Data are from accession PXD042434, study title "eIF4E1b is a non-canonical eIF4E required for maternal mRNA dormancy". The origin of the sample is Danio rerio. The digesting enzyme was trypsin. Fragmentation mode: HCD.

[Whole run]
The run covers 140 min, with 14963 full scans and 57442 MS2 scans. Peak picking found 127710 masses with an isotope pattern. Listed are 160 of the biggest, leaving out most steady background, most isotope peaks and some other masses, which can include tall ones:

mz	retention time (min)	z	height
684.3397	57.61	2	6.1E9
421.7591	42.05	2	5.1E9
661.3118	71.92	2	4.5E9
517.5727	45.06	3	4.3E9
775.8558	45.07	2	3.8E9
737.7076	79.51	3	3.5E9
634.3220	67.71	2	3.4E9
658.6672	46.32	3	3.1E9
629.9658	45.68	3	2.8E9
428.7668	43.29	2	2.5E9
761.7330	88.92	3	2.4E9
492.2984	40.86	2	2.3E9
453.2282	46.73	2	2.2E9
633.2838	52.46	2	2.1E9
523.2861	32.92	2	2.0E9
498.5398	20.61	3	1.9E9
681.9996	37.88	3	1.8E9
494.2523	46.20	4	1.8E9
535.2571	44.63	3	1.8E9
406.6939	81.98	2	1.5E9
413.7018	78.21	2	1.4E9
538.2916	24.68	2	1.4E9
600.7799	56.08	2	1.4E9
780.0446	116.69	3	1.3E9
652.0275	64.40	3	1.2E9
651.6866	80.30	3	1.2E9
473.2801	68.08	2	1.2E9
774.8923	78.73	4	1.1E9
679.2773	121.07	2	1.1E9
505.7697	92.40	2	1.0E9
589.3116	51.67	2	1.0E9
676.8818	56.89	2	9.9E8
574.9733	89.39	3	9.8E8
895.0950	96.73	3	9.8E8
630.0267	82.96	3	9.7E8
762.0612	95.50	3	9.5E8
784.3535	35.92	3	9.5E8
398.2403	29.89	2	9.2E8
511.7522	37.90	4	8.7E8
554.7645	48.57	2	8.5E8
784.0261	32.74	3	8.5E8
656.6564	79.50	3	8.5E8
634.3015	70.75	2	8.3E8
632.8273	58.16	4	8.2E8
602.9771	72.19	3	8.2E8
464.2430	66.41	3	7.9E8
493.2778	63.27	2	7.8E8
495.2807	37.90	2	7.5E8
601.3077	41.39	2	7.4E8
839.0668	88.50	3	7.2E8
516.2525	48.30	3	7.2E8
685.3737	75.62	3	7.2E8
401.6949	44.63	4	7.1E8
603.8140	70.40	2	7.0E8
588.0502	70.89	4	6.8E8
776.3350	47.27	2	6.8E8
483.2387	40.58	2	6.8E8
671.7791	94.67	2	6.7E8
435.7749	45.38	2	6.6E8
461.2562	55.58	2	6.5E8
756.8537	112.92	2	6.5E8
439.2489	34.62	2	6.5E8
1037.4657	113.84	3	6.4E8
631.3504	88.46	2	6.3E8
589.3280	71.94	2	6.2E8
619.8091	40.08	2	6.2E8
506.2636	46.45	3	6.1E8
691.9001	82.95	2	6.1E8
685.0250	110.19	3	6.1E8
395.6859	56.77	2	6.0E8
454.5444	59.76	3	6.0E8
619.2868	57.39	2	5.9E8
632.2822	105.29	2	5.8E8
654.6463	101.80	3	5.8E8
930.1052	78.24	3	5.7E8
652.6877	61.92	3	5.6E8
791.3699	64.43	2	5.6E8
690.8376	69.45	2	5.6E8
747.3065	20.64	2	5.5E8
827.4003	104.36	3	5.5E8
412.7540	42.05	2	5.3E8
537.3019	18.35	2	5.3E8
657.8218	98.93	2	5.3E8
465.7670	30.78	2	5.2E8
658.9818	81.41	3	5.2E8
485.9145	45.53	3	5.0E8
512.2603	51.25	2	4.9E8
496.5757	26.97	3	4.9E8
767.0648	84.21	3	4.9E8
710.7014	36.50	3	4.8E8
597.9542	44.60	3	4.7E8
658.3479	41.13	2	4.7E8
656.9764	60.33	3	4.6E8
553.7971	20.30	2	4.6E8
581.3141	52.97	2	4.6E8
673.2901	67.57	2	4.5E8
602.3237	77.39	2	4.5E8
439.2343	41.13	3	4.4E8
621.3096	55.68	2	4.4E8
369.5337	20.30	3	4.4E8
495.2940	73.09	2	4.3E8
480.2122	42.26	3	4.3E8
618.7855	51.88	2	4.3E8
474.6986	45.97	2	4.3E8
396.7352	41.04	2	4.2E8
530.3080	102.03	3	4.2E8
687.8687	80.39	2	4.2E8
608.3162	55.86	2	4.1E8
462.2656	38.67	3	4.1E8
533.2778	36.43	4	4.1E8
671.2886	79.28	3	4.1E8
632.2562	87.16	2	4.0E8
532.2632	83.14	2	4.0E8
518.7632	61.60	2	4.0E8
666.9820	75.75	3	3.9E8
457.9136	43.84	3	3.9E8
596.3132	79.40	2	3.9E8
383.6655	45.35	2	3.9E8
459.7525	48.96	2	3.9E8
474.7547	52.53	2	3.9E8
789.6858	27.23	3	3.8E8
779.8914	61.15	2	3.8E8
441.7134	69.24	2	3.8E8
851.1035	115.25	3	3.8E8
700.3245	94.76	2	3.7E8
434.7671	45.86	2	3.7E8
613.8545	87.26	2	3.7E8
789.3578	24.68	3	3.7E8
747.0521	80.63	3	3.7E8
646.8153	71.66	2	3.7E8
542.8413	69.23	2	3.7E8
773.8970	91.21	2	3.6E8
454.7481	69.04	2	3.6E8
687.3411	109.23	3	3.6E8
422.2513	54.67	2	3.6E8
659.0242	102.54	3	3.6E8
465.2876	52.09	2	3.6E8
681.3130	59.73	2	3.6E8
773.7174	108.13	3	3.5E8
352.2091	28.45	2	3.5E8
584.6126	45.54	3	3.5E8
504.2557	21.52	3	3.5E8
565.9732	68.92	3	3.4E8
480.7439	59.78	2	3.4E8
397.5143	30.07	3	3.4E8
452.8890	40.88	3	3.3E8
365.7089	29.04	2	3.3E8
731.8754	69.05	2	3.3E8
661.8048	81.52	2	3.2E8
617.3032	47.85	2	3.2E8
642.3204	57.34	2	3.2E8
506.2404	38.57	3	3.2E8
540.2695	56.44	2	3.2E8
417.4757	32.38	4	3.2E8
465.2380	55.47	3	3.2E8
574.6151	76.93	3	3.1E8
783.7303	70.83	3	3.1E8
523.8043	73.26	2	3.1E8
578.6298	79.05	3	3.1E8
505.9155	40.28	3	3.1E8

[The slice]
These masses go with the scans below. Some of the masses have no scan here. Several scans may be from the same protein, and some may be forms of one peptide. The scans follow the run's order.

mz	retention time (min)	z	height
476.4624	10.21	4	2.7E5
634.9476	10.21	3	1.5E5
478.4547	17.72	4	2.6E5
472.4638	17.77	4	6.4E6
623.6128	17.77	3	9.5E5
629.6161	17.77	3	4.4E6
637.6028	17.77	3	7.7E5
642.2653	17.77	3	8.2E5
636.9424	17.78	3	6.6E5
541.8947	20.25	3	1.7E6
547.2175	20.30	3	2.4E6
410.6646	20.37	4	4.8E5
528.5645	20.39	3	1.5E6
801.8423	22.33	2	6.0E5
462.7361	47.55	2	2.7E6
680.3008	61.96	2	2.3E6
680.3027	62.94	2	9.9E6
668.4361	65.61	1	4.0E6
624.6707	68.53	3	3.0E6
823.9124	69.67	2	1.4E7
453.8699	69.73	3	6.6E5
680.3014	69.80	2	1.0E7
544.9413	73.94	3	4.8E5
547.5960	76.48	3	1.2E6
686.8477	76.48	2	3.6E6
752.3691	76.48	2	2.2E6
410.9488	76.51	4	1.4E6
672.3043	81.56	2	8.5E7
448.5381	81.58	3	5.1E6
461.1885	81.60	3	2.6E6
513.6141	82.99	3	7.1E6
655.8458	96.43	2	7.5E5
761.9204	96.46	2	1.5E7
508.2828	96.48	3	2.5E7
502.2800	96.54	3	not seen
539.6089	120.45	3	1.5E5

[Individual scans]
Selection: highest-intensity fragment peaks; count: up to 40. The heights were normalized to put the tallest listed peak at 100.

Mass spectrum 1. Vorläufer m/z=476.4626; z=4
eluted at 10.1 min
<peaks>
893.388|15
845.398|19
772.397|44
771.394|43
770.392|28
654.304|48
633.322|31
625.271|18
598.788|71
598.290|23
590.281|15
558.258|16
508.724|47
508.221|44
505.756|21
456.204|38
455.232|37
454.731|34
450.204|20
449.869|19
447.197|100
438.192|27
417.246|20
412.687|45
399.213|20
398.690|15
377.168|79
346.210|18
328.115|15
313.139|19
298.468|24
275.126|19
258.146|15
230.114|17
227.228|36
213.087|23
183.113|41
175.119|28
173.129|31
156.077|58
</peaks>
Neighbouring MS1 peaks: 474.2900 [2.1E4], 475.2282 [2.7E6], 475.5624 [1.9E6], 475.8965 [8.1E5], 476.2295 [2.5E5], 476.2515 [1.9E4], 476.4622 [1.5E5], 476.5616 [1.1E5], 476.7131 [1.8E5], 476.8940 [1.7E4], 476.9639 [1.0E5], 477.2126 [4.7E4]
Identified fragments:
mz,ion
346.210,y3+
417.246,y4+
633.322,y6+
845.398,y8+
625.271,b5+
313.139,b5++
377.168,b6++
412.687,b7++
456.204,b8++
258.146,y2-NH3+
893.388,b8-H2O+
447.197,b8-H2O++
328.115,int PDD
Peptide call: ERHSDQASM(ox)PDDTAAQK
Confidence in the match: high

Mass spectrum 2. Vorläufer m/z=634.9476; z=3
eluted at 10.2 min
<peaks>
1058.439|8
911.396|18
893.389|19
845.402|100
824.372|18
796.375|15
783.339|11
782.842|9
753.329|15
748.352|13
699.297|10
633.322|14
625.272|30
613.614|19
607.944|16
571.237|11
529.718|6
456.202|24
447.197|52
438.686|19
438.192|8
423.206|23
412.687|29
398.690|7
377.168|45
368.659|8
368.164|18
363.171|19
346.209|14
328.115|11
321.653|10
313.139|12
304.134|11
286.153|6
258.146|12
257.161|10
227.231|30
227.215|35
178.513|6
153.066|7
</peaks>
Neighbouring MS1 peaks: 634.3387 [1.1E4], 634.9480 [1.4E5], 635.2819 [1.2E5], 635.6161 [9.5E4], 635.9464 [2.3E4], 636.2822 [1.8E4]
Same neutral mass as scan 1, in a different charge state and at about the same time. Shared peaks include that scan's b5+, b5++, b6++, b7++, b8++, y3+, y6+ and y8+.
Identified fragments:
mz,ion
346.209,y3+
633.322,y6+
748.352,y7+
845.402,y8+
286.153,b2+
423.206,b3+
625.272,b5+
313.139,b5++
753.329,b6+
377.168,b6++
824.372,b7+
412.687,b7++
911.396,b8+
456.202,b8++
1058.439,b9+
529.718,b9++
257.161,y2-H2O+
258.146,y2-NH3+
304.134,b5-H2O++
368.164,b6-H2O++
368.659,b6-NH3++
893.389,b8-H2O+
447.197,b8-H2O++
796.375,a7+
613.614,prec-CH4SO+++
328.115,int PDD
571.237,int PDDTAA
Peptide call: ERHSDQASM(ox)PDDTAAQK
Confidence in the match: high

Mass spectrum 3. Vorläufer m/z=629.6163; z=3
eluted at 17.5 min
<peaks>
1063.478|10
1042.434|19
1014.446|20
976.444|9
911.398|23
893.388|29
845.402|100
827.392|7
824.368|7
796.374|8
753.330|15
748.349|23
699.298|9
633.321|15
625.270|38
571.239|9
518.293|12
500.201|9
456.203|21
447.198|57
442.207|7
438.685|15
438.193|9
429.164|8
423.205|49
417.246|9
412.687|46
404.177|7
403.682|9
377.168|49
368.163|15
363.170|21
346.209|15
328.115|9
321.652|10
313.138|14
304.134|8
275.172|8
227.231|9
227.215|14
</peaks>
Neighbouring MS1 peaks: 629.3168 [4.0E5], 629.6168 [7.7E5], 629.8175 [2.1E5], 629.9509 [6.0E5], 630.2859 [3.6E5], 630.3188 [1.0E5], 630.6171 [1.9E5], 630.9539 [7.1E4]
Relative to scan 2, the neutral mass is about 15.99 Da lighter. Recurring here: scan 2's b7+, b7++, b8+, b8++, y3+, y6+, y7+ and y8+. Moved by the same mass: scan 2's b9+ to 1042.434.
Identified fragments:
mz,ion
275.172,y2+
346.209,y3+
417.246,y4+
518.293,y5+
633.321,y6+
748.349,y7+
845.402,y8+
976.444,y9+
1063.478,y10+
625.270,b5+
313.138,b5++
753.330,b6+
377.168,b6++
824.368,b7+
412.687,b7++
911.398,b8+
456.203,b8++
1042.434,b9+
827.392,y8-H2O+
304.134,b5-H2O++
368.163,b6-H2O++
403.682,b7-H2O++
404.177,b7-NH3++
893.388,b8-H2O+
447.198,b8-H2O++
796.374,a7+
1014.446,a9+
328.115,int PDD
429.164,int PDDT
500.201,int PDDTA
571.239,int PDDTAA
Peptide call: ERHSDQASMPDDTAAQK
Confidence in the match: high

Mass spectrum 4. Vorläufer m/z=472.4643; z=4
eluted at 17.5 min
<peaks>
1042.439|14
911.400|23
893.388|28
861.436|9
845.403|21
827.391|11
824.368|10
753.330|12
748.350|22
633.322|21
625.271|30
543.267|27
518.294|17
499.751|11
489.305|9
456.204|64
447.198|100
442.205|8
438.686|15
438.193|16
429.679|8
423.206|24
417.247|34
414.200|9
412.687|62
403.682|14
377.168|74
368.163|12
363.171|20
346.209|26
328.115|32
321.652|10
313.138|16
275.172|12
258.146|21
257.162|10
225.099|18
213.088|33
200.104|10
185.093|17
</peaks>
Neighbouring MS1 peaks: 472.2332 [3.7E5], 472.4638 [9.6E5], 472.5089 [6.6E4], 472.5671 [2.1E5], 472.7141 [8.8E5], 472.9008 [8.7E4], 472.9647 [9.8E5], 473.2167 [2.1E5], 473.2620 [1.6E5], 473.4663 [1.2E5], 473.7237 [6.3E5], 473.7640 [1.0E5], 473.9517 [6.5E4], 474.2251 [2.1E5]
The same neutral mass as scan 3, at another charge and at about the same time. Recurring here: scan 3's b9+, y2+, y3+, y4+, y5+, y6+, y7+ and y8+.
Identified fragments:
mz,ion
275.172,y2+
346.209,y3+
417.247,y4+
518.294,y5+
633.322,y6+
748.350,y7+
845.403,y8+
625.271,b5+
313.138,b5++
753.330,b6+
377.168,b6++
824.368,b7+
412.687,b7++
911.400,b8+
456.204,b8++
1042.439,b9+
257.162,y2-H2O+
258.146,y2-NH3+
827.391,y8-H2O+
414.200,y8-H2O++
368.163,b6-H2O++
403.682,b7-H2O++
893.388,b8-H2O+
447.198,b8-H2O++
185.093,int PD-CO
200.104,int QA
213.088,int PD
225.099,int HS
328.115,int PDD
Peptide call: ERHSDQASMPDDTAAQK
Confidence in the match: high

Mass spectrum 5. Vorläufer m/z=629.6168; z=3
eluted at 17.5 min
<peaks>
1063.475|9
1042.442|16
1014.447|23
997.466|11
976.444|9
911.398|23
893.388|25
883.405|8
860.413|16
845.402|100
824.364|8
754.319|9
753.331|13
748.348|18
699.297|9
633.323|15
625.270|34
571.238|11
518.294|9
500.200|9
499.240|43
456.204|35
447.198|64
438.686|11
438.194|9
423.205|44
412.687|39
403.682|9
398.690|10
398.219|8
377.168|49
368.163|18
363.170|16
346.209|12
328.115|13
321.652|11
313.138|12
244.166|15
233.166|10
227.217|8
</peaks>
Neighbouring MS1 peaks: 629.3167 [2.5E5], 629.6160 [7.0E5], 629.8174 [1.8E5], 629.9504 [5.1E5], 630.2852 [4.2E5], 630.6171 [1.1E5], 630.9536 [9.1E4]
Same neutral mass as scan 4, in a different charge state and at about the same time. Recurring here: that scan's b8+, b8++, b9+, y3+, y5+, y6+, y7+ and y8+.
Identified fragments:
mz,ion
346.209,y3+
518.294,y5+
633.323,y6+
748.348,y7+
845.402,y8+
976.444,y9+
1063.475,y10+
625.270,b5+
313.138,b5++
753.331,b6+
377.168,b6++
824.364,b7+
412.687,b7++
911.398,b8+
456.204,b8++
1042.442,b9+
368.163,b6-H2O++
403.682,b7-H2O++
893.388,b8-H2O+
447.198,b8-H2O++
883.405,a8+
1014.447,a9+
328.115,int PDD
500.200,int PDDTA
571.238,int PDDTAA
Peptide call: ERHSDQASMPDDTAAQK
Confidence in the match: high

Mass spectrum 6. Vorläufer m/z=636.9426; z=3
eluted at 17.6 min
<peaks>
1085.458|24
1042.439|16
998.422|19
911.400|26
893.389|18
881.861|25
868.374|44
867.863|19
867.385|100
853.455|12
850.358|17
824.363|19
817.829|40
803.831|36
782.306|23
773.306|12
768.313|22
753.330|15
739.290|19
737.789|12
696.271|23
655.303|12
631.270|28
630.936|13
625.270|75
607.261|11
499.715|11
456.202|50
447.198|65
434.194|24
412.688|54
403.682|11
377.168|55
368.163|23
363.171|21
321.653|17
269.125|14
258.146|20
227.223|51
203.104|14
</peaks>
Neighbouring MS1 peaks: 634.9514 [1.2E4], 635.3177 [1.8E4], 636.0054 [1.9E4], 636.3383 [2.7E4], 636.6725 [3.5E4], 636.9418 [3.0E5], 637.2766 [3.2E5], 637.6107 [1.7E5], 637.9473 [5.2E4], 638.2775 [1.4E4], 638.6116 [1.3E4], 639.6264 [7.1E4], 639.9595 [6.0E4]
Relative to scan 5, this peptide measures about 21.98 Da heavier. The peaks in common include that scan's b5+, b6+, b6++, b7+, b7++, b8+, b8++ and b9+. Shifted by that mass: that scan's y8+ to 867.385, y9+ to 998.422, y10+ to 1085.458.
Identified fragments:
mz,ion
867.385,y8+
434.194,y8++
998.422,y9+
499.715,y9++
1085.458,y10+
625.270,b5+
753.330,b6+
377.168,b6++
824.363,b7+
412.688,b7++
911.400,b8+
456.202,b8++
1042.439,b9+
696.271,b12++
782.306,b14++
817.829,b15++
881.861,b16++
258.146,y2-NH3+
850.358,y8-NH3+
803.831,y15-NH3++
269.125,b2-NH3+
203.104,b3-H2O++
607.261,b5-H2O+
368.163,b6-H2O++
403.682,b7-H2O++
893.389,b8-H2O+
447.198,b8-H2O++
737.789,b13-H2O++
773.306,b14-H2O++
630.936,prec-H2O+++
631.270,prec-NH3+++
Peptide call: ERHSDQASMPDDTAAQK with a sodium ion in place of a proton (+21.982 Da); the site is not settled
Confidence in the match: fairly high

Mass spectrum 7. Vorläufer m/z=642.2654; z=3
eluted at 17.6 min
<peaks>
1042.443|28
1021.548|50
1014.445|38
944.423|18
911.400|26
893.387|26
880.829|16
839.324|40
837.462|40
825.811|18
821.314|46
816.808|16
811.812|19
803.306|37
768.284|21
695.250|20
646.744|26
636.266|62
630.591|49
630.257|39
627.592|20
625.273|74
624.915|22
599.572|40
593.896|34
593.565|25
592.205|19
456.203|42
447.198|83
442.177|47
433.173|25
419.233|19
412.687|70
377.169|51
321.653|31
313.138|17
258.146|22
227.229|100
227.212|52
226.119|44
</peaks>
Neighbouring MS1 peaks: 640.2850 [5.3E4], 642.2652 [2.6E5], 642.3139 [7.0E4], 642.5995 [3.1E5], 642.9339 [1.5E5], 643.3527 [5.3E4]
Identified fragments:
mz,ion
442.177,y8++
625.273,b5+
313.138,b5++
377.169,b6++
412.687,b7++
911.400,b8+
456.203,b8++
1042.443,b9+
646.744,b11++
825.811,b15++
258.146,y2-NH3+
768.284,y7-H2O+
433.173,y8-H2O++
811.812,y15-NH3++
893.387,b8-H2O+
447.198,b8-H2O++
695.250,b12-H2O++
816.808,b15-H2O++
880.829,b16-H2O++
1014.445,a9+
636.266,prec-H2O+++
Peptide call: ERHSDQASMPDDTAAQK and a calcium ion in place of two protons (+37.947 Da), position not fixed by the fragments
Confidence in the match: low

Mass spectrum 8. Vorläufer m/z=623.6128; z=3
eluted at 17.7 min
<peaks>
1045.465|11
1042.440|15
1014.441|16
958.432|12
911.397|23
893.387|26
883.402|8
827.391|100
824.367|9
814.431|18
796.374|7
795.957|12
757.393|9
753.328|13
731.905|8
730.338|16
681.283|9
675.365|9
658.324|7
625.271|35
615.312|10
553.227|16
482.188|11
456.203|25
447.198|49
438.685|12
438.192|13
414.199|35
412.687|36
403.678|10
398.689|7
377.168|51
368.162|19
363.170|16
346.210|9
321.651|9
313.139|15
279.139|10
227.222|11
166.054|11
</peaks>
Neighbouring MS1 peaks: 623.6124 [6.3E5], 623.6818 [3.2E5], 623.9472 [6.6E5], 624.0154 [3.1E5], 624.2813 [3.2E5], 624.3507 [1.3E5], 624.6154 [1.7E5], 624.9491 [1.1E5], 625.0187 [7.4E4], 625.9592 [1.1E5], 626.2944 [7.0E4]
Compared with scan 3, the neutral mass is about 18.01 Da lighter. The peaks in common include that scan's b6+, b6++, b7+, b7++, b8+, b8++, b9+ and y3+. Shifted by that mass: that scan's y6+ to 615.312, y7+ to 730.338, y8+ to 827.391, y9+ to 958.432, y10+ to 1045.465.
Identified fragments:
mz,ion
346.210,y3+
615.312,y6+
730.338,y7+
827.391,y8+
414.199,y8++
958.432,y9+
1045.465,y10+
625.271,b5+
313.139,b5++
753.328,b6+
377.168,b6++
824.367,b7+
412.687,b7++
911.397,b8+
456.203,b8++
1042.440,b9+
368.162,b6-H2O++
403.678,b7-H2O++
893.387,b8-H2O+
447.198,b8-H2O++
796.374,a7+
883.402,a8+
1014.441,a9+
482.188,int PDDT(-h2o)A
553.227,int PDDT(-h2o)AA
Peptide call: ERHSDQASMPDDT(-h2o)AAQK
Confidence in the match: low
Other candidates: ERHSDQASMPDD(-h2o)TAAQK - very low; ERHSDQASMPD(-h2o)DTAAQK - very low
These differ only in where the modification sits.

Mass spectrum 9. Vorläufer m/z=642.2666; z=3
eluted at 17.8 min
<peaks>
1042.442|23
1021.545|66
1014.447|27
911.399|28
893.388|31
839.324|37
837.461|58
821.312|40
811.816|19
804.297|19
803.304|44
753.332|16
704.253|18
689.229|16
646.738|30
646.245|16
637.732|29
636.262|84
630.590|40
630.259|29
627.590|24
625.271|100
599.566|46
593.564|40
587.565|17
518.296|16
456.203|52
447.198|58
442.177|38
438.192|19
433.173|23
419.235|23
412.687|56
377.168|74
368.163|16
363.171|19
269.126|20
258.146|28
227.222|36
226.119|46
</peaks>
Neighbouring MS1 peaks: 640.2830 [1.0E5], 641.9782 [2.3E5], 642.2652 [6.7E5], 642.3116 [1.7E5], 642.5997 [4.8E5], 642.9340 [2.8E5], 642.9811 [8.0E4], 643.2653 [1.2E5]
Identified fragments:
mz,ion
518.296,y5+
442.177,y8++
625.271,b5+
753.332,b6+
377.168,b6++
412.687,b7++
911.399,b8+
456.203,b8++
1042.442,b9+
704.253,b12++
258.146,y2-NH3+
433.173,y8-H2O++
811.816,y15-NH3++
269.126,b2-NH3+
368.163,b6-H2O++
893.388,b8-H2O+
447.198,b8-H2O++
1014.447,a9+
636.262,prec-H2O+++
Peptide call: ERHSDQASMPDDTAAQK + a calcium ion in place of two protons (+37.947 Da) (site open)
Confidence in the match: low

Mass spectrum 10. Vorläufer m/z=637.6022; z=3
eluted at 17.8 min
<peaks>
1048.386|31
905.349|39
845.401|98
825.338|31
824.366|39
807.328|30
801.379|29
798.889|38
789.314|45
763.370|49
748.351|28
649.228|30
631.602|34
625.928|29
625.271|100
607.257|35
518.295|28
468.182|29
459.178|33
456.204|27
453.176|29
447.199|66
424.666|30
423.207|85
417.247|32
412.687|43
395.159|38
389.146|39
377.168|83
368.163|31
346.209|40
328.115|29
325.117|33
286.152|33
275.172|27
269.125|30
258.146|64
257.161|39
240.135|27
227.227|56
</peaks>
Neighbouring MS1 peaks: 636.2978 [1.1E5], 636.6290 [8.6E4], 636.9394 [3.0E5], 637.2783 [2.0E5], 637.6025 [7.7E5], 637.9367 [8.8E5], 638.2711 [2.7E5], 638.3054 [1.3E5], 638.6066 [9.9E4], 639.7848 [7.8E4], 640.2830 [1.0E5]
Against scan 5, the neutral mass is about 23.96 Da heavier. Recurring here: scan 5's y3+, y5+, y7+ and y8+. Shifted by that mass, divided by the ion's charge: that scan's b5+ to 649.228, b5++ to 325.117, b6++ to 389.146, b7++ to 424.666, b8++ to 468.182.
Identified fragments:
mz,ion
275.172,y2+
346.209,y3+
417.247,y4+
518.295,y5+
748.351,y7+
845.401,y8+
286.152,b2+
423.207,b3+
649.228,b5+
325.117,b5++
389.146,b6++
424.666,b7++
468.182,b8++
257.161,y2-H2O+
258.146,y2-NH3+
269.125,b2-NH3+
459.178,b8-H2O++
1048.386,b9-H2O+
631.602,prec-H2O+++
328.115,int PDD
Peptide call: ERHSDQASMPDDTAAQK with an aluminium ion in place of three protons (+23.958 Da) (unlocalised)
Confidence in the match: fairly high

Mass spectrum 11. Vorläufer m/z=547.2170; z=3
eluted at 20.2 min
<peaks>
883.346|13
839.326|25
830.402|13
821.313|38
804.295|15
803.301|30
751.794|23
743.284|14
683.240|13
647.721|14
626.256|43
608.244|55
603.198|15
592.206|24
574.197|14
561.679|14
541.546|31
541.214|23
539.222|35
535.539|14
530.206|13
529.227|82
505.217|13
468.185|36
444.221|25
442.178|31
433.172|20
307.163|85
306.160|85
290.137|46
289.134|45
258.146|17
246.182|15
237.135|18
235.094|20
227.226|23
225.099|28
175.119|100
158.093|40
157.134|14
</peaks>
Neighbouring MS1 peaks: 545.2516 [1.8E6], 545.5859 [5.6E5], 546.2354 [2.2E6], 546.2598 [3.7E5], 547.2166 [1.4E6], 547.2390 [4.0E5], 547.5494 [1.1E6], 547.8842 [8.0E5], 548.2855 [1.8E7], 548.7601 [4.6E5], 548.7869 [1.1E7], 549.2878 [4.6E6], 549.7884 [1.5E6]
Relative to scan 6, this peptide measures about 269.18 Da lighter. Shifted by that mass, divided by the ion's charge: scan 6's b12++ to 561.679 (b10++ here), b14++ to 647.721 (b12++ here), b15++ to 683.240 (b13++ here).
Identified fragments:
mz,ion
883.346,y8+
442.178,y8++
751.794,y14++
225.099,b2+
468.185,b4+
539.222,b5+
626.256,b6+
561.679,b10++
647.721,b12++
683.240,b13++
258.146,y2-NH3+
433.172,y8-H2O++
743.284,y14-NH3++
608.244,b6-H2O+
603.198,b11-H2O++
541.214,prec-H2O+++
541.546,prec-NH3+++
Peptide call: HSDQASMPDDTAAQK and a calcium ion in place of two protons (+37.947 Da), position not fixed by the fragments
Confidence in the match: fairly high

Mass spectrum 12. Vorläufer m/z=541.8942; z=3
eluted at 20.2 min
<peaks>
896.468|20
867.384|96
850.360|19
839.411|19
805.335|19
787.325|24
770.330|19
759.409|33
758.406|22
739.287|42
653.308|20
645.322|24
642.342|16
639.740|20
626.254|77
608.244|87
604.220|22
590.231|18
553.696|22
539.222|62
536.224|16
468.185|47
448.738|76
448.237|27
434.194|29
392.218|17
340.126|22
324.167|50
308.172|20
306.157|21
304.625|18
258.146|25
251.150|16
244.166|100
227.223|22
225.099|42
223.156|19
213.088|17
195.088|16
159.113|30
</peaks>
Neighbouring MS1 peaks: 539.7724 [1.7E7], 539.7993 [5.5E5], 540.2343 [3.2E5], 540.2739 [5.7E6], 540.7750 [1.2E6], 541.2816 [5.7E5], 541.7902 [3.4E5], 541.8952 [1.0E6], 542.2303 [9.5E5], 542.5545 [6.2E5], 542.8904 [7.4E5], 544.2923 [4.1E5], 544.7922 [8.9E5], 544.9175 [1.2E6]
Against scan 6, this peptide measures about 285.15 Da lighter. Shared peaks include scan 6's y8+ and y8++. Moved by the same mass, divided by the ion's charge: scan 6's b5+ to 340.126 (b3+ here), b6+ to 468.185 (b4+ here), b7+ to 539.222 (b5+ here), b8+ to 626.254 (b6+ here), b12++ to 553.696 (b10++ here).
Identified fragments:
mz,ion
770.330,y7+
867.384,y8+
434.194,y8++
225.099,b2+
340.126,b3+
468.185,b4+
539.222,b5+
626.254,b6+
553.696,b10++
604.220,b11++
639.740,b12++
739.287,b14++
258.146,y2-NH3+
850.360,y8-NH3+
608.244,b6-H2O+
304.625,b6-H2O++
536.224,prec-NH3+++
Peptide call: HSDQASMPDDTAAQK with a sodium ion in place of a proton (+21.982 Da); the site is not settled
Confidence in the match: fairly high

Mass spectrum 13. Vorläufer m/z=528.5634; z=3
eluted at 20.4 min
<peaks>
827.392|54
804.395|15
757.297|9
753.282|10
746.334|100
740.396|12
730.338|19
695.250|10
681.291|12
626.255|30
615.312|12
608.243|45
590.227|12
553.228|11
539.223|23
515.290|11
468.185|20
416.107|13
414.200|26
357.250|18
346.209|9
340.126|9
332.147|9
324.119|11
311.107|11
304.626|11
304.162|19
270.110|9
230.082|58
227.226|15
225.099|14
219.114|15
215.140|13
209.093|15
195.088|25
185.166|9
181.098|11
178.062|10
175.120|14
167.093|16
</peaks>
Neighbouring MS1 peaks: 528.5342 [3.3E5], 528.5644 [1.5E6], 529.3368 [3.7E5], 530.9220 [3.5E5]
Against scan 12, this peptide measures about 39.99 Da lighter. Shared peaks include that scan's b2+, b3+, b4+, b5+ and b6+. Shifted by that mass, divided by the ion's charge: scan 12's y7+ to 730.338, y8+ to 827.392, y8++ to 414.200.
Identified fragments:
mz,ion
346.209,y3+
615.312,y6+
730.338,y7+
827.392,y8+
414.200,y8++
225.099,b2+
340.126,b3+
468.185,b4+
539.223,b5+
626.255,b6+
757.297,b7+
608.243,b6-H2O+
304.626,b6-H2O++
270.110,int DT(-h2o)A
553.228,int PDDT(-h2o)AA
Peptide call: HSDQASMPDDT(-h2o)AAQK
Confidence in the match: low
Other candidates: HSDQASMPDD(-h2o)TAAQK - very low; HSDQASMPD(-h2o)DTAAQK - very low
These differ only in where the modification sits.

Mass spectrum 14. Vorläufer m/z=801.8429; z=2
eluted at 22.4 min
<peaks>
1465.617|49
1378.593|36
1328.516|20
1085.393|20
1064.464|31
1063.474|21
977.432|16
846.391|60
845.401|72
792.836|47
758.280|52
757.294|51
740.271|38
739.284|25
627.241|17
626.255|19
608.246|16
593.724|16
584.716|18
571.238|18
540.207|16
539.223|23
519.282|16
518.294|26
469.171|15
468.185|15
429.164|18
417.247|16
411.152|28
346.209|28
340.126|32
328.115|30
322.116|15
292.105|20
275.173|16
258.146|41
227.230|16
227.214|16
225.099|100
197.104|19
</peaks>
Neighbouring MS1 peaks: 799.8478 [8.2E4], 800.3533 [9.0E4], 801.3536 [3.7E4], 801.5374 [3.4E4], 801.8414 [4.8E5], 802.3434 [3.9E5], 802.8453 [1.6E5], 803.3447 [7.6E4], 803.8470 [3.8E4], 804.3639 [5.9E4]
Identified fragments: -
Peptide call: unidentified

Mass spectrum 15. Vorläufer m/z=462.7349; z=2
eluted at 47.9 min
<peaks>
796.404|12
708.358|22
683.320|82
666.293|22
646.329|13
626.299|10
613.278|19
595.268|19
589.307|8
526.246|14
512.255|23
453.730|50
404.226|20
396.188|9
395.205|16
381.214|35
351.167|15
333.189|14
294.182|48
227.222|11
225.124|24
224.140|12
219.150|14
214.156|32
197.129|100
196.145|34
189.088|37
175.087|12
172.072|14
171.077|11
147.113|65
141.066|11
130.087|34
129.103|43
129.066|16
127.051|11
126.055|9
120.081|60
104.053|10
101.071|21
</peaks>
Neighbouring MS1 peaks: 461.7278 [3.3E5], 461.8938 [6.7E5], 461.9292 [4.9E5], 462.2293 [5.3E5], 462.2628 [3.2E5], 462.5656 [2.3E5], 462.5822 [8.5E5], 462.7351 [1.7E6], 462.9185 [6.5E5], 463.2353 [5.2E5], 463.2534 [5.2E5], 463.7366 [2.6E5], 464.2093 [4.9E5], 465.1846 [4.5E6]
Identified fragments:
mz,ion
147.113,y1+
294.182,y2+
381.214,y3+
512.255,y4+
626.299,y5+
683.320,y6+
796.404,y7+
129.103,y1-H2O+
130.087,y1-NH3+
666.293,y6-NH3+
224.140,b2-H2O+
225.124,b2-NH3+
395.205,b4-H2O+
396.188,b4-NH3+
526.246,b5-H2O+
613.278,b6-H2O+
101.071,a1+
214.156,a2+
453.730,prec-H2O++
172.072,int GN
104.053,imm(M)
120.081,imm(F)
Peptide call: QLGNMSFK
Confidence in the match: high

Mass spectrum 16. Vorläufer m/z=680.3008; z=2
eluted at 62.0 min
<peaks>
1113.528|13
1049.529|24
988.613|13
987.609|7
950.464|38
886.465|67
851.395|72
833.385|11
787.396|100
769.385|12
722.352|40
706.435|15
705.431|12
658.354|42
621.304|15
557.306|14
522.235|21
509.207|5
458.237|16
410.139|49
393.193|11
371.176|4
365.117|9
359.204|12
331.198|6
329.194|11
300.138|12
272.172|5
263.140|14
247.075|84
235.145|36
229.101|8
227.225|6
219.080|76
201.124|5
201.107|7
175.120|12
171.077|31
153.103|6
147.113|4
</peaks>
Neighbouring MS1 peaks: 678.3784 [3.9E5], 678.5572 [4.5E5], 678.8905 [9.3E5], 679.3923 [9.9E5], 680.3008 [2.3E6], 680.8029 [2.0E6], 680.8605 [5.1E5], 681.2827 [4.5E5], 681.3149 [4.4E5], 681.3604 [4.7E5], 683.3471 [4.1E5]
Identified fragments:
mz,ion
175.120,y1+
393.193,y3+
522.235,y4+
621.304,y5+
722.352,y6+
851.395,y7+
950.464,y8+
1113.528,y9+
247.075,b2+
410.139,b3+
509.207,b4+
329.194,y3-CH4SO+
458.237,y4-CH4SO+
557.306,y5-CH4SO+
658.354,y6-CH4SO+
787.396,y7-CH4SO+
833.385,y7-H2O+
886.465,y8-CH4SO+
1049.529,y9-CH4SO+
219.080,a2+
201.124,int TV
235.145,int YV-CO
263.140,int YV
Peptide call: DMYVETVEAM(ox)R
Confidence in the match: high

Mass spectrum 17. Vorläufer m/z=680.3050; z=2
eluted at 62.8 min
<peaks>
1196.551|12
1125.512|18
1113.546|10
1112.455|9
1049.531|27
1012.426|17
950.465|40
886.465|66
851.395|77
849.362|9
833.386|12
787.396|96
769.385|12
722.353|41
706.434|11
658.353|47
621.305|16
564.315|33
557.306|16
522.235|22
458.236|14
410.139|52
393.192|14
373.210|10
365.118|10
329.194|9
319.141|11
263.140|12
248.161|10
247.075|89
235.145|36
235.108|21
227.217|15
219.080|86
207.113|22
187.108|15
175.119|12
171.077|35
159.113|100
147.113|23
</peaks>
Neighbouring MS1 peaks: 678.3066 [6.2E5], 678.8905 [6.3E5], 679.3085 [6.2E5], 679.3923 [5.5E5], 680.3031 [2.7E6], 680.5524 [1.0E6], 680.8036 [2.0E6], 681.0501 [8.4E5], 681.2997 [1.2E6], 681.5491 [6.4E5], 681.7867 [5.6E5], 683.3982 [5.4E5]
Same precursor as scan 16. Shared peaks include scan 16's b3+, y1+, y3+, y4+, y5+, y6+, y7+ and y8+.
Identified fragments:
mz,ion
175.119,y1+
393.192,y3+
522.235,y4+
621.305,y5+
722.353,y6+
851.395,y7+
950.465,y8+
247.075,b2+
410.139,b3+
329.194,y3-CH4SO+
458.236,y4-CH4SO+
557.306,y5-CH4SO+
658.353,y6-CH4SO+
787.396,y7-CH4SO+
833.386,y7-H2O+
886.465,y8-CH4SO+
1049.531,y9-CH4SO+
219.080,a2+
Peptide call: DMYVETVEAM(ox)R
Confidence in the match: fairly high

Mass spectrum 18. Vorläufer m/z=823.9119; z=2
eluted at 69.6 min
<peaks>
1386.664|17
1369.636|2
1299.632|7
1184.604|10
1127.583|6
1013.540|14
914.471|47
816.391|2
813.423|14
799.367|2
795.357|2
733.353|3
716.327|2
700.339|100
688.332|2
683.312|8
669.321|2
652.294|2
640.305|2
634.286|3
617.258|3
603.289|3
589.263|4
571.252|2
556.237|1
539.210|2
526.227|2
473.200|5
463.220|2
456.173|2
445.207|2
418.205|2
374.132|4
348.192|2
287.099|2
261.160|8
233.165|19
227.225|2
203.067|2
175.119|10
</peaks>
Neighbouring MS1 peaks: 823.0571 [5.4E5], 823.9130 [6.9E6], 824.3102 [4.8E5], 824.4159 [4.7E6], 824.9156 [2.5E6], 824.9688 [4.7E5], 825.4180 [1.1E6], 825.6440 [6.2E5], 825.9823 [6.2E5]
Identified fragments:
mz,ion
175.119,y1+
418.205,y3+
603.289,y5+
700.339,y6+
813.423,y7+
914.471,y8+
1013.540,y9+
1127.583,y10+
1184.604,y11+
1299.632,y12+
1386.664,y13+
261.160,b2+
348.192,b3+
463.220,b4+
634.286,b6+
733.353,b7+
683.312,y6-NH3+
1369.636,y13-NH3+
445.207,b4-H2O+
617.258,b6-NH3+
716.327,b7-NH3+
816.391,b8-H2O+
233.165,a2+
203.067,int SN(deam)
287.099,int N(deam)GN
374.132,int SN(deam)GN
526.227,int PGQQD
Peptide call: FLSN(deam)GNVTIPGQQDR
Confidence in the match: high

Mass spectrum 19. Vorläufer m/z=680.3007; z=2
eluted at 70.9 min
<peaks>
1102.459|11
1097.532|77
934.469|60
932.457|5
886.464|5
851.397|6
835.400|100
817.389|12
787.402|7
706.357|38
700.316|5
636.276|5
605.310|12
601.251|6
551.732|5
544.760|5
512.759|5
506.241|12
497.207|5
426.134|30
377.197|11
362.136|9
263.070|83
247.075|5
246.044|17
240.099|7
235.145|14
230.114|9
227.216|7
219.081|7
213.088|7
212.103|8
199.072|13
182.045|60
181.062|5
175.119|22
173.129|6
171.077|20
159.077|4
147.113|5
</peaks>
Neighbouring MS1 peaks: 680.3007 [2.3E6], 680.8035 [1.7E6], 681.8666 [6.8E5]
Identified fragments:
mz,ion
175.119,y1+
377.197,y3+
506.241,y4+
605.310,y5+
706.357,y6+
835.400,y7+
934.469,y8+
1097.532,y9+
263.070,b2+
426.134,b3+
817.389,y7-H2O+
199.072,b2-CH4SO+
362.136,b3-CH4SO+
Peptide call: DM(ox)YVETVEAMR
Confidence in the match: high

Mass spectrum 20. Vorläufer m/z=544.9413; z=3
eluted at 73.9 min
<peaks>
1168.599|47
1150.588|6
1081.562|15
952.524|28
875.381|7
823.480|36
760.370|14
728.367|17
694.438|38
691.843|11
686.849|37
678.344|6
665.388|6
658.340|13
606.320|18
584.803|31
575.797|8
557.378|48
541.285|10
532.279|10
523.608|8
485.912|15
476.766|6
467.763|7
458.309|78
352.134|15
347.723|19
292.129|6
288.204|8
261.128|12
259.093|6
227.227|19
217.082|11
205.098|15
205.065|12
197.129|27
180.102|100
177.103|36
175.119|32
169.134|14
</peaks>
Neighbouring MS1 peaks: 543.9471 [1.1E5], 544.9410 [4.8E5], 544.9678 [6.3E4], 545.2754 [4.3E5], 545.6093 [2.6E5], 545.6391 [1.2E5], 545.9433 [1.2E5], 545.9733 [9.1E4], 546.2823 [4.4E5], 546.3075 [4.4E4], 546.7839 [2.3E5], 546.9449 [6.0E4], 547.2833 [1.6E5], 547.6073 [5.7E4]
Identified fragments:
mz,ion
175.119,y1+
288.204,y2+
458.309,y4+
557.378,y5+
694.438,y6+
347.723,y6++
823.480,y7+
952.524,y8+
476.766,y8++
1081.562,y9+
541.285,y9++
1168.599,y10+
584.803,y10++
658.340,y11++
686.849,y12++
760.370,y13++
261.128,b2+
467.763,y8-H2O++
532.279,y9-H2O++
1150.588,y10-H2O+
575.797,y10-H2O++
728.367,y13-CH4SO++
197.129,b2-CH4SO+
875.381,b8-CH4SO+
523.608,prec-CH4SO+++
177.103,int GF-CO
205.065,int M(ox)G
205.098,int GF
217.082,int SE
259.093,int EE
292.129,int GFS
352.134,int M(ox)GF
Peptide call: IM(ox)GFSEEEHVGLLR
Confidence in the match: high

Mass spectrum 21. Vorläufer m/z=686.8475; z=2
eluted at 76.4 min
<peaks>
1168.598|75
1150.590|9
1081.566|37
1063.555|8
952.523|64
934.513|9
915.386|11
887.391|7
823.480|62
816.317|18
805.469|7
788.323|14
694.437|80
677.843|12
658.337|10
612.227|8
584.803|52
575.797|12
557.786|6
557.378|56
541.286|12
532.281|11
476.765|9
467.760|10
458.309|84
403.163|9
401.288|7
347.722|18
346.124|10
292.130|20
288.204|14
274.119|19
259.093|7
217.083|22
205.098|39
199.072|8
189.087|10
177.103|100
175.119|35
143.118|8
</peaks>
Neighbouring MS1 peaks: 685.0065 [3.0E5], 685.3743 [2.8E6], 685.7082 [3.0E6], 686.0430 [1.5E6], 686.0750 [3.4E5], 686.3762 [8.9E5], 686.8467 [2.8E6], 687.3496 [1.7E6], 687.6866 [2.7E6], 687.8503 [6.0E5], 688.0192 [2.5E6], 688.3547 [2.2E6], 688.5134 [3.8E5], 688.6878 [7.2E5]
Relative to scan 20, the neutral mass is about 260.12 Da lighter. Recurring here: scan 20's y7+, y8+, y8++, y9+, y9++, y10+, y10++ and y11++.
Identified fragments:
mz,ion
175.119,y1+
288.204,y2+
401.288,y3+
458.309,y4+
557.378,y5+
694.437,y6+
347.722,y6++
823.480,y7+
952.523,y8+
476.765,y8++
1081.566,y9+
541.286,y9++
1168.598,y10+
584.803,y10++
658.337,y11++
205.098,b2+
292.130,b3+
816.317,b7+
915.386,b8+
805.469,y7-H2O+
934.513,y8-H2O+
467.760,y8-H2O++
1063.555,y9-H2O+
532.281,y9-H2O++
1150.590,y10-H2O+
575.797,y10-H2O++
274.119,b3-H2O+
403.163,b4-H2O+
177.103,a2+
788.323,a7+
887.391,a8+
677.843,prec-H2O++
189.087,int SE-CO
199.072,int SE-H2O
217.083,int SE
259.093,int EE
346.124,int SEE
Peptide call: GFSEEEHVGLLR
Confidence in the match: high

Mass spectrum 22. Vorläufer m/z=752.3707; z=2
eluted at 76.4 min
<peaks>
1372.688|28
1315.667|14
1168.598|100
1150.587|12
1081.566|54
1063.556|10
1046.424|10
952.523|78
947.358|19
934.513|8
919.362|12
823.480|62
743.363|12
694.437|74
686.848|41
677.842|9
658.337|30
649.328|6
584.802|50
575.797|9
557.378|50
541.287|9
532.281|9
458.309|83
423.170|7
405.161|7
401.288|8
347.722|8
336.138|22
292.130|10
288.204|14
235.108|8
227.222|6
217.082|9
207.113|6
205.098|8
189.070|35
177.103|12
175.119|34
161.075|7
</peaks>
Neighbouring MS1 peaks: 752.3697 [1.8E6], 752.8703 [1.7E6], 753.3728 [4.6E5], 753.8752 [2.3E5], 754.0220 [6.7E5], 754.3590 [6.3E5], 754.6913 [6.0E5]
Against scan 21, this peptide measures about 131.05 Da heavier. The two peak together, so the shorter may have broken off the longer in the ion source. The peaks in common include that scan's y6++, y7+, y8+, y9+, y9++, y10+, y10++ and y11++. Shifted by that mass: that scan's b2+ to 336.138 (b3+ here), b3+ to 423.170 (b4+ here), b7+ to 947.358 (b8+ here), b8+ to 1046.424 (b9+ here).
Identified fragments:
mz,ion
175.119,y1+
288.204,y2+
401.288,y3+
458.309,y4+
557.378,y5+
694.437,y6+
347.722,y6++
823.480,y7+
952.523,y8+
1081.566,y9+
541.287,y9++
1168.598,y10+
584.802,y10++
1315.667,y11+
658.337,y11++
1372.688,y12+
686.848,y12++
189.070,b2+
336.138,b3+
423.170,b4+
947.358,b8+
1046.424,b9+
934.513,y8-H2O+
1063.556,y9-H2O+
532.281,y9-H2O++
1150.587,y10-H2O+
575.797,y10-H2O++
649.328,y11-H2O++
677.842,y12-H2O++
405.161,b4-H2O+
161.075,a2+
919.362,a8+
743.363,prec-H2O++
177.103,int GF-CO
205.098,int GF
207.113,int FS-CO
217.082,int SE
235.108,int FS
292.130,int GFS
Peptide call: MGFSEEEHVGLLR
Confidence in the match: high

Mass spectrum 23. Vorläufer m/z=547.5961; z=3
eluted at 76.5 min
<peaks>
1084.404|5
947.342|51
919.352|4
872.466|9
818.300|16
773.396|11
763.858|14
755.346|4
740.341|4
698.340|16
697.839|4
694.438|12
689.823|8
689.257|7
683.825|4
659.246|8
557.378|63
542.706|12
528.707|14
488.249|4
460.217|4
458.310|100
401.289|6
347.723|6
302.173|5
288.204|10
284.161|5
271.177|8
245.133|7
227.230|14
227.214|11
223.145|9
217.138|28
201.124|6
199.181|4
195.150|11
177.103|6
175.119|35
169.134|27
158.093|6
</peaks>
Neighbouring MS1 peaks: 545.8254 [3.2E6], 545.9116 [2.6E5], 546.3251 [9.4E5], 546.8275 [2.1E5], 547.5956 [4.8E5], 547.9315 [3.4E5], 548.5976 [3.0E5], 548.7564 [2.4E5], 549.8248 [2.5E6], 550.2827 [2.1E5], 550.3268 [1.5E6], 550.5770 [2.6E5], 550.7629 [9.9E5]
Relative to scan 20, this peptide measures about 7.96 Da heavier. Recurring here: that scan's y1+, y2+, y4+, y5+, y6+ and y6++.
Identified fragments:
mz,ion
175.119,y1+
288.204,y2+
401.289,y3+
458.310,y4+
557.378,y5+
694.438,y6+
347.723,y6++
245.133,b2+
689.257,b6+
818.300,b7+
947.342,b8+
1084.404,b9+
542.706,b9++
158.093,y1-NH3+
271.177,y2-NH3+
689.823,y12-H2O++
755.346,y13-H2O++
217.138,a2+
919.352,a8+
Peptide call: IMGFSEEEHVGLLR + an aluminium ion in place of three protons (+23.958 Da) (site open)
Confidence in the match: fairly high

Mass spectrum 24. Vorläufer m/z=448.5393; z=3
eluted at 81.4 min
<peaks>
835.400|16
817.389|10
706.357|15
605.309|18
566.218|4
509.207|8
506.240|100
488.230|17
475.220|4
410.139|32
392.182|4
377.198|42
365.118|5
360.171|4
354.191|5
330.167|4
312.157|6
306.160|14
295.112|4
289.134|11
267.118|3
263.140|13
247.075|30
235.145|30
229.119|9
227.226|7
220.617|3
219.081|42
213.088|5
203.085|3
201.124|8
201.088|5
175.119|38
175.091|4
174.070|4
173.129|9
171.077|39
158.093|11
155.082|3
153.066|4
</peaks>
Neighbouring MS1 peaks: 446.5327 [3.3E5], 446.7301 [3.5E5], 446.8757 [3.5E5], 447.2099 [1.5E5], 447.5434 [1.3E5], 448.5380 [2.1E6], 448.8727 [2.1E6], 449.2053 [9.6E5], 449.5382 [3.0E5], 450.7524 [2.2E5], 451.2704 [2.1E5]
Relative to scan 19, the neutral mass is about 15.99 Da lighter. Recurring here: that scan's y1+, y3+, y4+, y5+, y6+ and y7+. Moved by the same mass: that scan's b2+ to 247.075, b3+ to 410.139.
Identified fragments:
mz,ion
175.119,y1+
306.160,y2+
377.198,y3+
506.240,y4+
605.309,y5+
706.357,y6+
835.400,y7+
247.075,b2+
410.139,b3+
509.207,b4+
158.093,y1-NH3+
289.134,y2-NH3+
360.171,y3-NH3+
488.230,y4-H2O+
817.389,y7-H2O+
219.081,a2+
173.129,int TV-CO
175.091,int AM-CO
201.088,int EA
201.124,int TV
203.085,int AM
229.119,int VE
235.145,int YV-CO
263.140,int YV
267.118,int MY-CO
295.112,int MY
312.157,int VET-H2O
330.167,int VET
392.182,int YVE
Peptide call: DMYVETVEAMR
Confidence in the match: high

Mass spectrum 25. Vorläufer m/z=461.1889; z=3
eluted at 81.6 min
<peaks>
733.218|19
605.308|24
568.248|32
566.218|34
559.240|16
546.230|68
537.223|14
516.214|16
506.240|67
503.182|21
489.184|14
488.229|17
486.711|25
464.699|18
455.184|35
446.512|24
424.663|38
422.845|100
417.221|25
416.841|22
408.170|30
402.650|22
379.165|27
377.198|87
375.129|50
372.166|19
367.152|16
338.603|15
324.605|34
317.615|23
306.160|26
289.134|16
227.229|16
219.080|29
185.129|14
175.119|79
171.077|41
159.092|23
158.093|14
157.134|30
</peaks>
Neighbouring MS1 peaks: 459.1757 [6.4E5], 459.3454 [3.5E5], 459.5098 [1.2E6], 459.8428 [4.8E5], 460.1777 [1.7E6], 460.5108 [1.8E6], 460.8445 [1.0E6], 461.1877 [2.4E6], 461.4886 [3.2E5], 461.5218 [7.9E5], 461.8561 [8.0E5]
Against scan 24, this peptide measures about 37.95 Da heavier. Recurring here: scan 24's y1+, y2+, y3+, y4+ and y5+.
Identified fragments:
mz,ion
175.119,y1+
306.160,y2+
377.198,y3+
506.240,y4+
605.308,y5+
486.711,y8++
568.248,y9++
379.165,y9+++
422.845,y10+++
158.093,y1-NH3+
289.134,y2-NH3+
488.229,y4-H2O+
559.240,y9-H2O++
219.080,a2+
455.184,prec-H2O+++
Peptide call: DMYVETVEAMR with a potassium ion in place of a proton (+37.956 Da) (unlocalised)
Confidence in the match: fairly high

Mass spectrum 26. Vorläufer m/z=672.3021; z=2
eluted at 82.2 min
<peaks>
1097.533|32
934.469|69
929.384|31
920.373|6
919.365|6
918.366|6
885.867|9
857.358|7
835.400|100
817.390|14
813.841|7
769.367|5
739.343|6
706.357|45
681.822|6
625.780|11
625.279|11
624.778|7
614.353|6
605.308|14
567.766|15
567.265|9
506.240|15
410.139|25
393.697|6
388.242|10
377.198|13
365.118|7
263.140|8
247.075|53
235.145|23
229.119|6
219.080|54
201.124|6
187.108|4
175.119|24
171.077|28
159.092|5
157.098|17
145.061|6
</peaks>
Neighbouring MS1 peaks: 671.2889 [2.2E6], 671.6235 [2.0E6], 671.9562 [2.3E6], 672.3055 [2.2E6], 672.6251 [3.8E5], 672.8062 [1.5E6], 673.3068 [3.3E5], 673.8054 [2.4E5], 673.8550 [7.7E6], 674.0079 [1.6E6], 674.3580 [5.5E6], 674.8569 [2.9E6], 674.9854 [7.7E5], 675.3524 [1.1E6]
Same neutral mass as scan 24, at another charge. Recurring here: that scan's b2+, b3+, y1+, y3+, y4+, y5+, y6+ and y7+.
Identified fragments:
mz,ion
175.119,y1+
377.198,y3+
506.240,y4+
605.308,y5+
706.357,y6+
835.400,y7+
934.469,y8+
1097.533,y9+
247.075,b2+
410.139,b3+
817.390,y7-H2O+
219.080,a2+
201.124,int TV
229.119,int VE
235.145,int YV-CO
263.140,int YV
Peptide call: DMYVETVEAMR
Confidence in the match: high

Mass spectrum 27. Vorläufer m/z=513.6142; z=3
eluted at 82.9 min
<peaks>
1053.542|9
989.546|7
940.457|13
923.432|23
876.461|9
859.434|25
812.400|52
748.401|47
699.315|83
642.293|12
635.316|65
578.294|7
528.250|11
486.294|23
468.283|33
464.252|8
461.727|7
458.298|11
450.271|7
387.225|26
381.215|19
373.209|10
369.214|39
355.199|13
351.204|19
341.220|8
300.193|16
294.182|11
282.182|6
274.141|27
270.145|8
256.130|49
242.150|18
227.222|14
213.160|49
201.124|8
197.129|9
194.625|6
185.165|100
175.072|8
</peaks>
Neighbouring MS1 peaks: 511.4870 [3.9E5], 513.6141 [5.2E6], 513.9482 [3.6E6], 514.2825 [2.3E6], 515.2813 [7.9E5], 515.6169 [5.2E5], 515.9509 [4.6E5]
Identified fragments:
mz,ion
294.182,y2+
381.215,y3+
528.250,y4+
642.293,y5+
699.315,y6+
812.400,y7+
940.457,y8+
1053.542,y9+
213.160,b2+
300.193,b3+
387.225,b4+
486.294,b5+
464.252,y4-CH4SO+
578.294,y5-CH4SO+
635.316,y6-CH4SO+
748.401,y7-CH4SO+
876.461,y8-CH4SO+
923.432,y8-NH3+
461.727,y8-H2O++
989.546,y9-CH4SO+
282.182,b3-H2O+
369.214,b4-H2O+
468.283,b5-H2O+
185.165,a2+
458.298,a5+
175.072,int SS
201.124,int IS
242.150,int LQ
256.130,int SSV-H2O
274.141,int SSV
341.220,int VLQ
Peptide call: VISSVLQLGNM(ox)SFK
Confidence in the match: high

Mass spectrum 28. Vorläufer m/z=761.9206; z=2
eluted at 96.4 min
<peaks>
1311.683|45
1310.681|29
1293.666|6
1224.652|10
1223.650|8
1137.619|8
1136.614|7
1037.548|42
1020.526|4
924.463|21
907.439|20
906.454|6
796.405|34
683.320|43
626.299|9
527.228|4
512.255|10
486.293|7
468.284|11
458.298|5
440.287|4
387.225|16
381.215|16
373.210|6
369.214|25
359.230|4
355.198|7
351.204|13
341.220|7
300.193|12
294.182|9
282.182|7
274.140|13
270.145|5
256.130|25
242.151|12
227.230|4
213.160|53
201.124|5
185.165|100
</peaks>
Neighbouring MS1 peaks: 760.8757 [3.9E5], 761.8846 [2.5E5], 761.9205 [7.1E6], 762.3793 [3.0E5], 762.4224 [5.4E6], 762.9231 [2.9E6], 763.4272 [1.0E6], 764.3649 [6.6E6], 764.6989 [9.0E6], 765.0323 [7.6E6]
Against scan 27, this peptide measures about 15.99 Da lighter. Shared peaks include that scan's b2+, b3+, b4+, b5+, y2+ and y3+. Moved by the same mass: scan 27's y4+ to 512.255, y5+ to 626.299, y6+ to 683.320, y7+ to 796.405, y8+ to 924.463.
Identified fragments:
mz,ion
294.182,y2+
381.215,y3+
512.255,y4+
626.299,y5+
683.320,y6+
796.405,y7+
924.463,y8+
1037.548,y9+
1136.614,y10+
1223.650,y11+
1310.681,y12+
213.160,b2+
300.193,b3+
387.225,b4+
486.293,b5+
906.454,y8-H2O+
907.439,y8-NH3+
1020.526,y9-NH3+
1293.666,y12-NH3+
282.182,b3-H2O+
369.214,b4-H2O+
468.284,b5-H2O+
185.165,a2+
359.230,a4+
458.298,a5+
201.124,int IS
242.151,int LQ
256.130,int SSV-H2O
274.140,int SSV
341.220,int VLQ
1137.619,y10+ isotope
1224.652,y11+ isotope
1311.683,y12+ isotope
Peptide call: VISSVLQLGNMSFK
Confidence in the match: high

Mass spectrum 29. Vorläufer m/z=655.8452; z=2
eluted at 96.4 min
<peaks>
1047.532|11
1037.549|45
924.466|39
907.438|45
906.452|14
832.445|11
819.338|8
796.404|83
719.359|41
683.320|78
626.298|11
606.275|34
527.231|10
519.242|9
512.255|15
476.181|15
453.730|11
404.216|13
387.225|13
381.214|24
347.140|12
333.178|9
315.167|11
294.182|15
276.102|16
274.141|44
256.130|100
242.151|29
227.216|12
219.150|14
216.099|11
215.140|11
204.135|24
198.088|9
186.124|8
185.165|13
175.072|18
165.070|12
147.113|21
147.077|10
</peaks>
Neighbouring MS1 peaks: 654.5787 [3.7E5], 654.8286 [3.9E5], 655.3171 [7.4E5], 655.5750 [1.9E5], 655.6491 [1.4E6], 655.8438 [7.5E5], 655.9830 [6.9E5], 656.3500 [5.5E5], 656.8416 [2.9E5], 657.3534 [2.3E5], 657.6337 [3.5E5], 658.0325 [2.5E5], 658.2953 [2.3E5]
Compared with scan 28, this peptide measures about 212.15 Da lighter. The two peak together, so the shorter may have broken off the longer in the ion source. The peaks in common include scan 28's y2+, y3+, y4+, y5+, y6+, y7+, y8+ and y9+. Moved by the same mass: scan 28's b4+ to 175.072 (b2+ here), b5+ to 274.141 (b3+ here).
Identified fragments:
mz,ion
147.113,y1+
294.182,y2+
381.214,y3+
512.255,y4+
626.298,y5+
683.320,y6+
796.404,y7+
924.466,y8+
1037.549,y9+
175.072,b2+
274.141,b3+
387.225,b4+
906.452,y8-H2O+
907.438,y8-NH3+
453.730,y8-H2O++
256.130,b3-H2O+
147.077,a2+
242.151,int LQ
Peptide call: SSVLQLGNMSFK
Confidence in the match: high

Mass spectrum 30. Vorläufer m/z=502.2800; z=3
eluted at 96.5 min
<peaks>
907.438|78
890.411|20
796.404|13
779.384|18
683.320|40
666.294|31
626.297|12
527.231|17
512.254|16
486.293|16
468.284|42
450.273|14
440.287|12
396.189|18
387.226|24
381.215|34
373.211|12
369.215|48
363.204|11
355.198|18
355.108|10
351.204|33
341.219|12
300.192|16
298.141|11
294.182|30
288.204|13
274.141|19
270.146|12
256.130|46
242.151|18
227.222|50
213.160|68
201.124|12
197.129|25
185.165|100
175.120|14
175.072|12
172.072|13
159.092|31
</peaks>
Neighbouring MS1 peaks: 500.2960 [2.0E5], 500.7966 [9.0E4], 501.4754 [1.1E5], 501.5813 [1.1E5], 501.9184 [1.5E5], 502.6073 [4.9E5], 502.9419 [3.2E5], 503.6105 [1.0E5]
Identified fragments: -
Peptide call: no reliable match

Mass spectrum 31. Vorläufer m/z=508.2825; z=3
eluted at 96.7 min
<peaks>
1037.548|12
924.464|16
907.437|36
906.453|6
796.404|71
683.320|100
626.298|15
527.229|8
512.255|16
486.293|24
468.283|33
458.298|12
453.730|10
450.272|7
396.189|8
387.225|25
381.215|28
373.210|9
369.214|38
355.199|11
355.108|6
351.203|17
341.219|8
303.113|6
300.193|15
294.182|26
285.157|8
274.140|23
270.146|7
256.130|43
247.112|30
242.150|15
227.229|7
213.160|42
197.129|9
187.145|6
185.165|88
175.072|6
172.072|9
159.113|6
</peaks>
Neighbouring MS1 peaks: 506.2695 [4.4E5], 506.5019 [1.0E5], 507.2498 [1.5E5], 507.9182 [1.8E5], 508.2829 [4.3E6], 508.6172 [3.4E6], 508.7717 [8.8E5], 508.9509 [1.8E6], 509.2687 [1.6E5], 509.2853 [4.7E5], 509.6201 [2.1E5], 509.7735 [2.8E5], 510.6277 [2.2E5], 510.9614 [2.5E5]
Same neutral mass as scan 28, in a different charge state and at about the same time. Recurring here: scan 28's y2+, y3+, y4+, y5+, y6+, y7+, y8+ and y9+.
Identified fragments:
mz,ion
294.182,y2+
381.215,y3+
512.255,y4+
626.298,y5+
683.320,y6+
796.404,y7+
924.464,y8+
1037.548,y9+
213.160,b2+
300.193,b3+
387.225,b4+
486.293,b5+
906.453,y8-H2O+
907.437,y8-NH3+
453.730,y8-H2O++
369.214,b4-H2O+
468.283,b5-H2O+
185.165,a2+
458.298,a5+
172.072,int GN
175.072,int SS
242.150,int LQ
256.130,int SSV-H2O
274.140,int SSV
285.157,int LGN
303.113,int GNM
341.219,int VLQ
Peptide call: VISSVLQLGNMSFK
Confidence in the match: high

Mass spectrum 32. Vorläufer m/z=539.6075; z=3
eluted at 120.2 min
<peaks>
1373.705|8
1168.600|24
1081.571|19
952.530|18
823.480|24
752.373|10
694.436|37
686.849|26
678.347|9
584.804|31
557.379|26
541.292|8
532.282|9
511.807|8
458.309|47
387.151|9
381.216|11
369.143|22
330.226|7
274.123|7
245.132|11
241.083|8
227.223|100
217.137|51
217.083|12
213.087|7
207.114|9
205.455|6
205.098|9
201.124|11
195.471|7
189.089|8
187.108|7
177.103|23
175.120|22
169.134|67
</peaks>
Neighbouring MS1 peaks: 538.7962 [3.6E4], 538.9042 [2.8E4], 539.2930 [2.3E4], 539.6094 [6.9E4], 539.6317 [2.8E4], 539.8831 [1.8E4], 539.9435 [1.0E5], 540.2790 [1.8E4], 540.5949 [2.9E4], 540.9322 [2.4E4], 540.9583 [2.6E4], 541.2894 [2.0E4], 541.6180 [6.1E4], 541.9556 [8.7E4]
Against scan 20, the neutral mass is about 16.00 Da lighter. The peaks in common include scan 20's y6+, y7+, y8+, y9+, y9++, y10+, y10++ and y12++. Shifted by that mass, divided by the ion's charge: scan 20's b2+ to 245.132, y13++ to 752.373.
Identified fragments:
mz,ion
175.120,y1+
458.309,y4+
557.379,y5+
694.436,y6+
823.480,y7+
952.530,y8+
1081.571,y9+
541.292,y9++
1168.600,y10+
584.804,y10++
686.849,y12++
752.373,y13++
245.132,b2+
532.282,y9-H2O++
217.137,a2+
177.103,int GF-CO
189.089,int SE-CO
205.098,int GF
217.083,int SE
Peptide call: IMGFSEEEHVGLLR
Confidence in the match: high

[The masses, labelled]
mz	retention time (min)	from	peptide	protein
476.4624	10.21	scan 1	ERHSDQASM(ox)PDDTAAQK	myh9b
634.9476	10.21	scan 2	ERHSDQASM(ox)PDDTAAQK	myh9b
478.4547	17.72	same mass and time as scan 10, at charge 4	ERHSDQASMPDDTAAQK, carrying an aluminium ion in place of three protons (+23.958 Da) at an undetermined site	myh9b
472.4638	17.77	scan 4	ERHSDQASMPDDTAAQK	myh9b
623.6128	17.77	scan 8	ERHSDQASMPDDT(-h2o)AAQK (site uncertain)	myh9b
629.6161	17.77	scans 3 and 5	ERHSDQASMPDDTAAQK	myh9b
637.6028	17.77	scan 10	ERHSDQASMPDDTAAQK with an aluminium ion in place of three protons (+23.958 Da) (unlocalised)	myh9b
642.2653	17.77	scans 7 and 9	ERHSDQASMPDDTAAQK with a calcium ion in place of two protons (+37.947 Da); the site is not settled (only a guess)	myh9b, if the peptide is right
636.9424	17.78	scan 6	ERHSDQASMPDDTAAQK + a sodium ion in place of a proton (+21.982 Da) (site open)	myh9b
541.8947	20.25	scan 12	HSDQASMPDDTAAQK plus a sodium ion in place of a proton (+21.982 Da), site not determined	myh9b
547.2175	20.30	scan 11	HSDQASMPDDTAAQK with a calcium ion in place of two protons (+37.947 Da) (unlocalised)	myh9b
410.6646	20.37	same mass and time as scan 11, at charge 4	HSDQASMPDDTAAQK with a calcium ion in place of two protons (+37.947 Da); the site is not settled	myh9b
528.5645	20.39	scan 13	HSDQASMPDDT(-h2o)AAQK (site uncertain)	myh9b
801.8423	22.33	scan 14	not assigned	-
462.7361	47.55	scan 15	QLGNMSFK	myh9b
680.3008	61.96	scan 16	DMYVETVEAM(ox)R	myh9b
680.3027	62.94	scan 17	DMYVETVEAM(ox)R	myh9b
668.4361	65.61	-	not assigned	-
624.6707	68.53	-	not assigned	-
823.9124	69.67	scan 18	FLSN(deam)GNVTIPGQQDR	myh9b
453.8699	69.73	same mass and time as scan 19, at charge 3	DM(ox)YVETVEAMR	myh9b
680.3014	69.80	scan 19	DM(ox)YVETVEAMR	myh9b
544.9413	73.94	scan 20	IM(ox)GFSEEEHVGLLR	myh9b
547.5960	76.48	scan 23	IMGFSEEEHVGLLR and an aluminium ion in place of three protons (+23.958 Da), position not fixed by the fragments	myh9b
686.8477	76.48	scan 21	GFSEEEHVGLLR	myh9b
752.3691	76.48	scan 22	MGFSEEEHVGLLR	myh9b
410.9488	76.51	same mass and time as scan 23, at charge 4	IMGFSEEEHVGLLR, carrying an aluminium ion in place of three protons (+23.958 Da) at an undetermined site	myh9b
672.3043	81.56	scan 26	DMYVETVEAMR	myh9b
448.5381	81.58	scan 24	DMYVETVEAMR	myh9b
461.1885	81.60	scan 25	DMYVETVEAMR and a potassium ion in place of a proton (+37.956 Da), position not fixed by the fragments	myh9b
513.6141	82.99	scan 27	VISSVLQLGNM(ox)SFK	myh9b
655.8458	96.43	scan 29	SSVLQLGNMSFK	myh9b
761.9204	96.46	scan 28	VISSVLQLGNMSFK	myh9b
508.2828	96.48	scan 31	VISSVLQLGNMSFK	myh9b
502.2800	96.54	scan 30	not assigned	-
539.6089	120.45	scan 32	IMGFSEEEHVGLLR	myh9b

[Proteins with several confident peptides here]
- Scans 1, 2, 3, 4, 5, 6, 8, 10, 11, 12, 13, 15, 16, 17, 18, 19, 20, 21, 22, 23, 24, 25, 26, 27, 28, 29, 31 and 32: 10 peptides of Myosin-9 isoform X1 (myh9b, A0AC58J082). These scans cover residues 307-360 and 362-378 of its 1960 residues. Scans 7 and 9 may belong here too.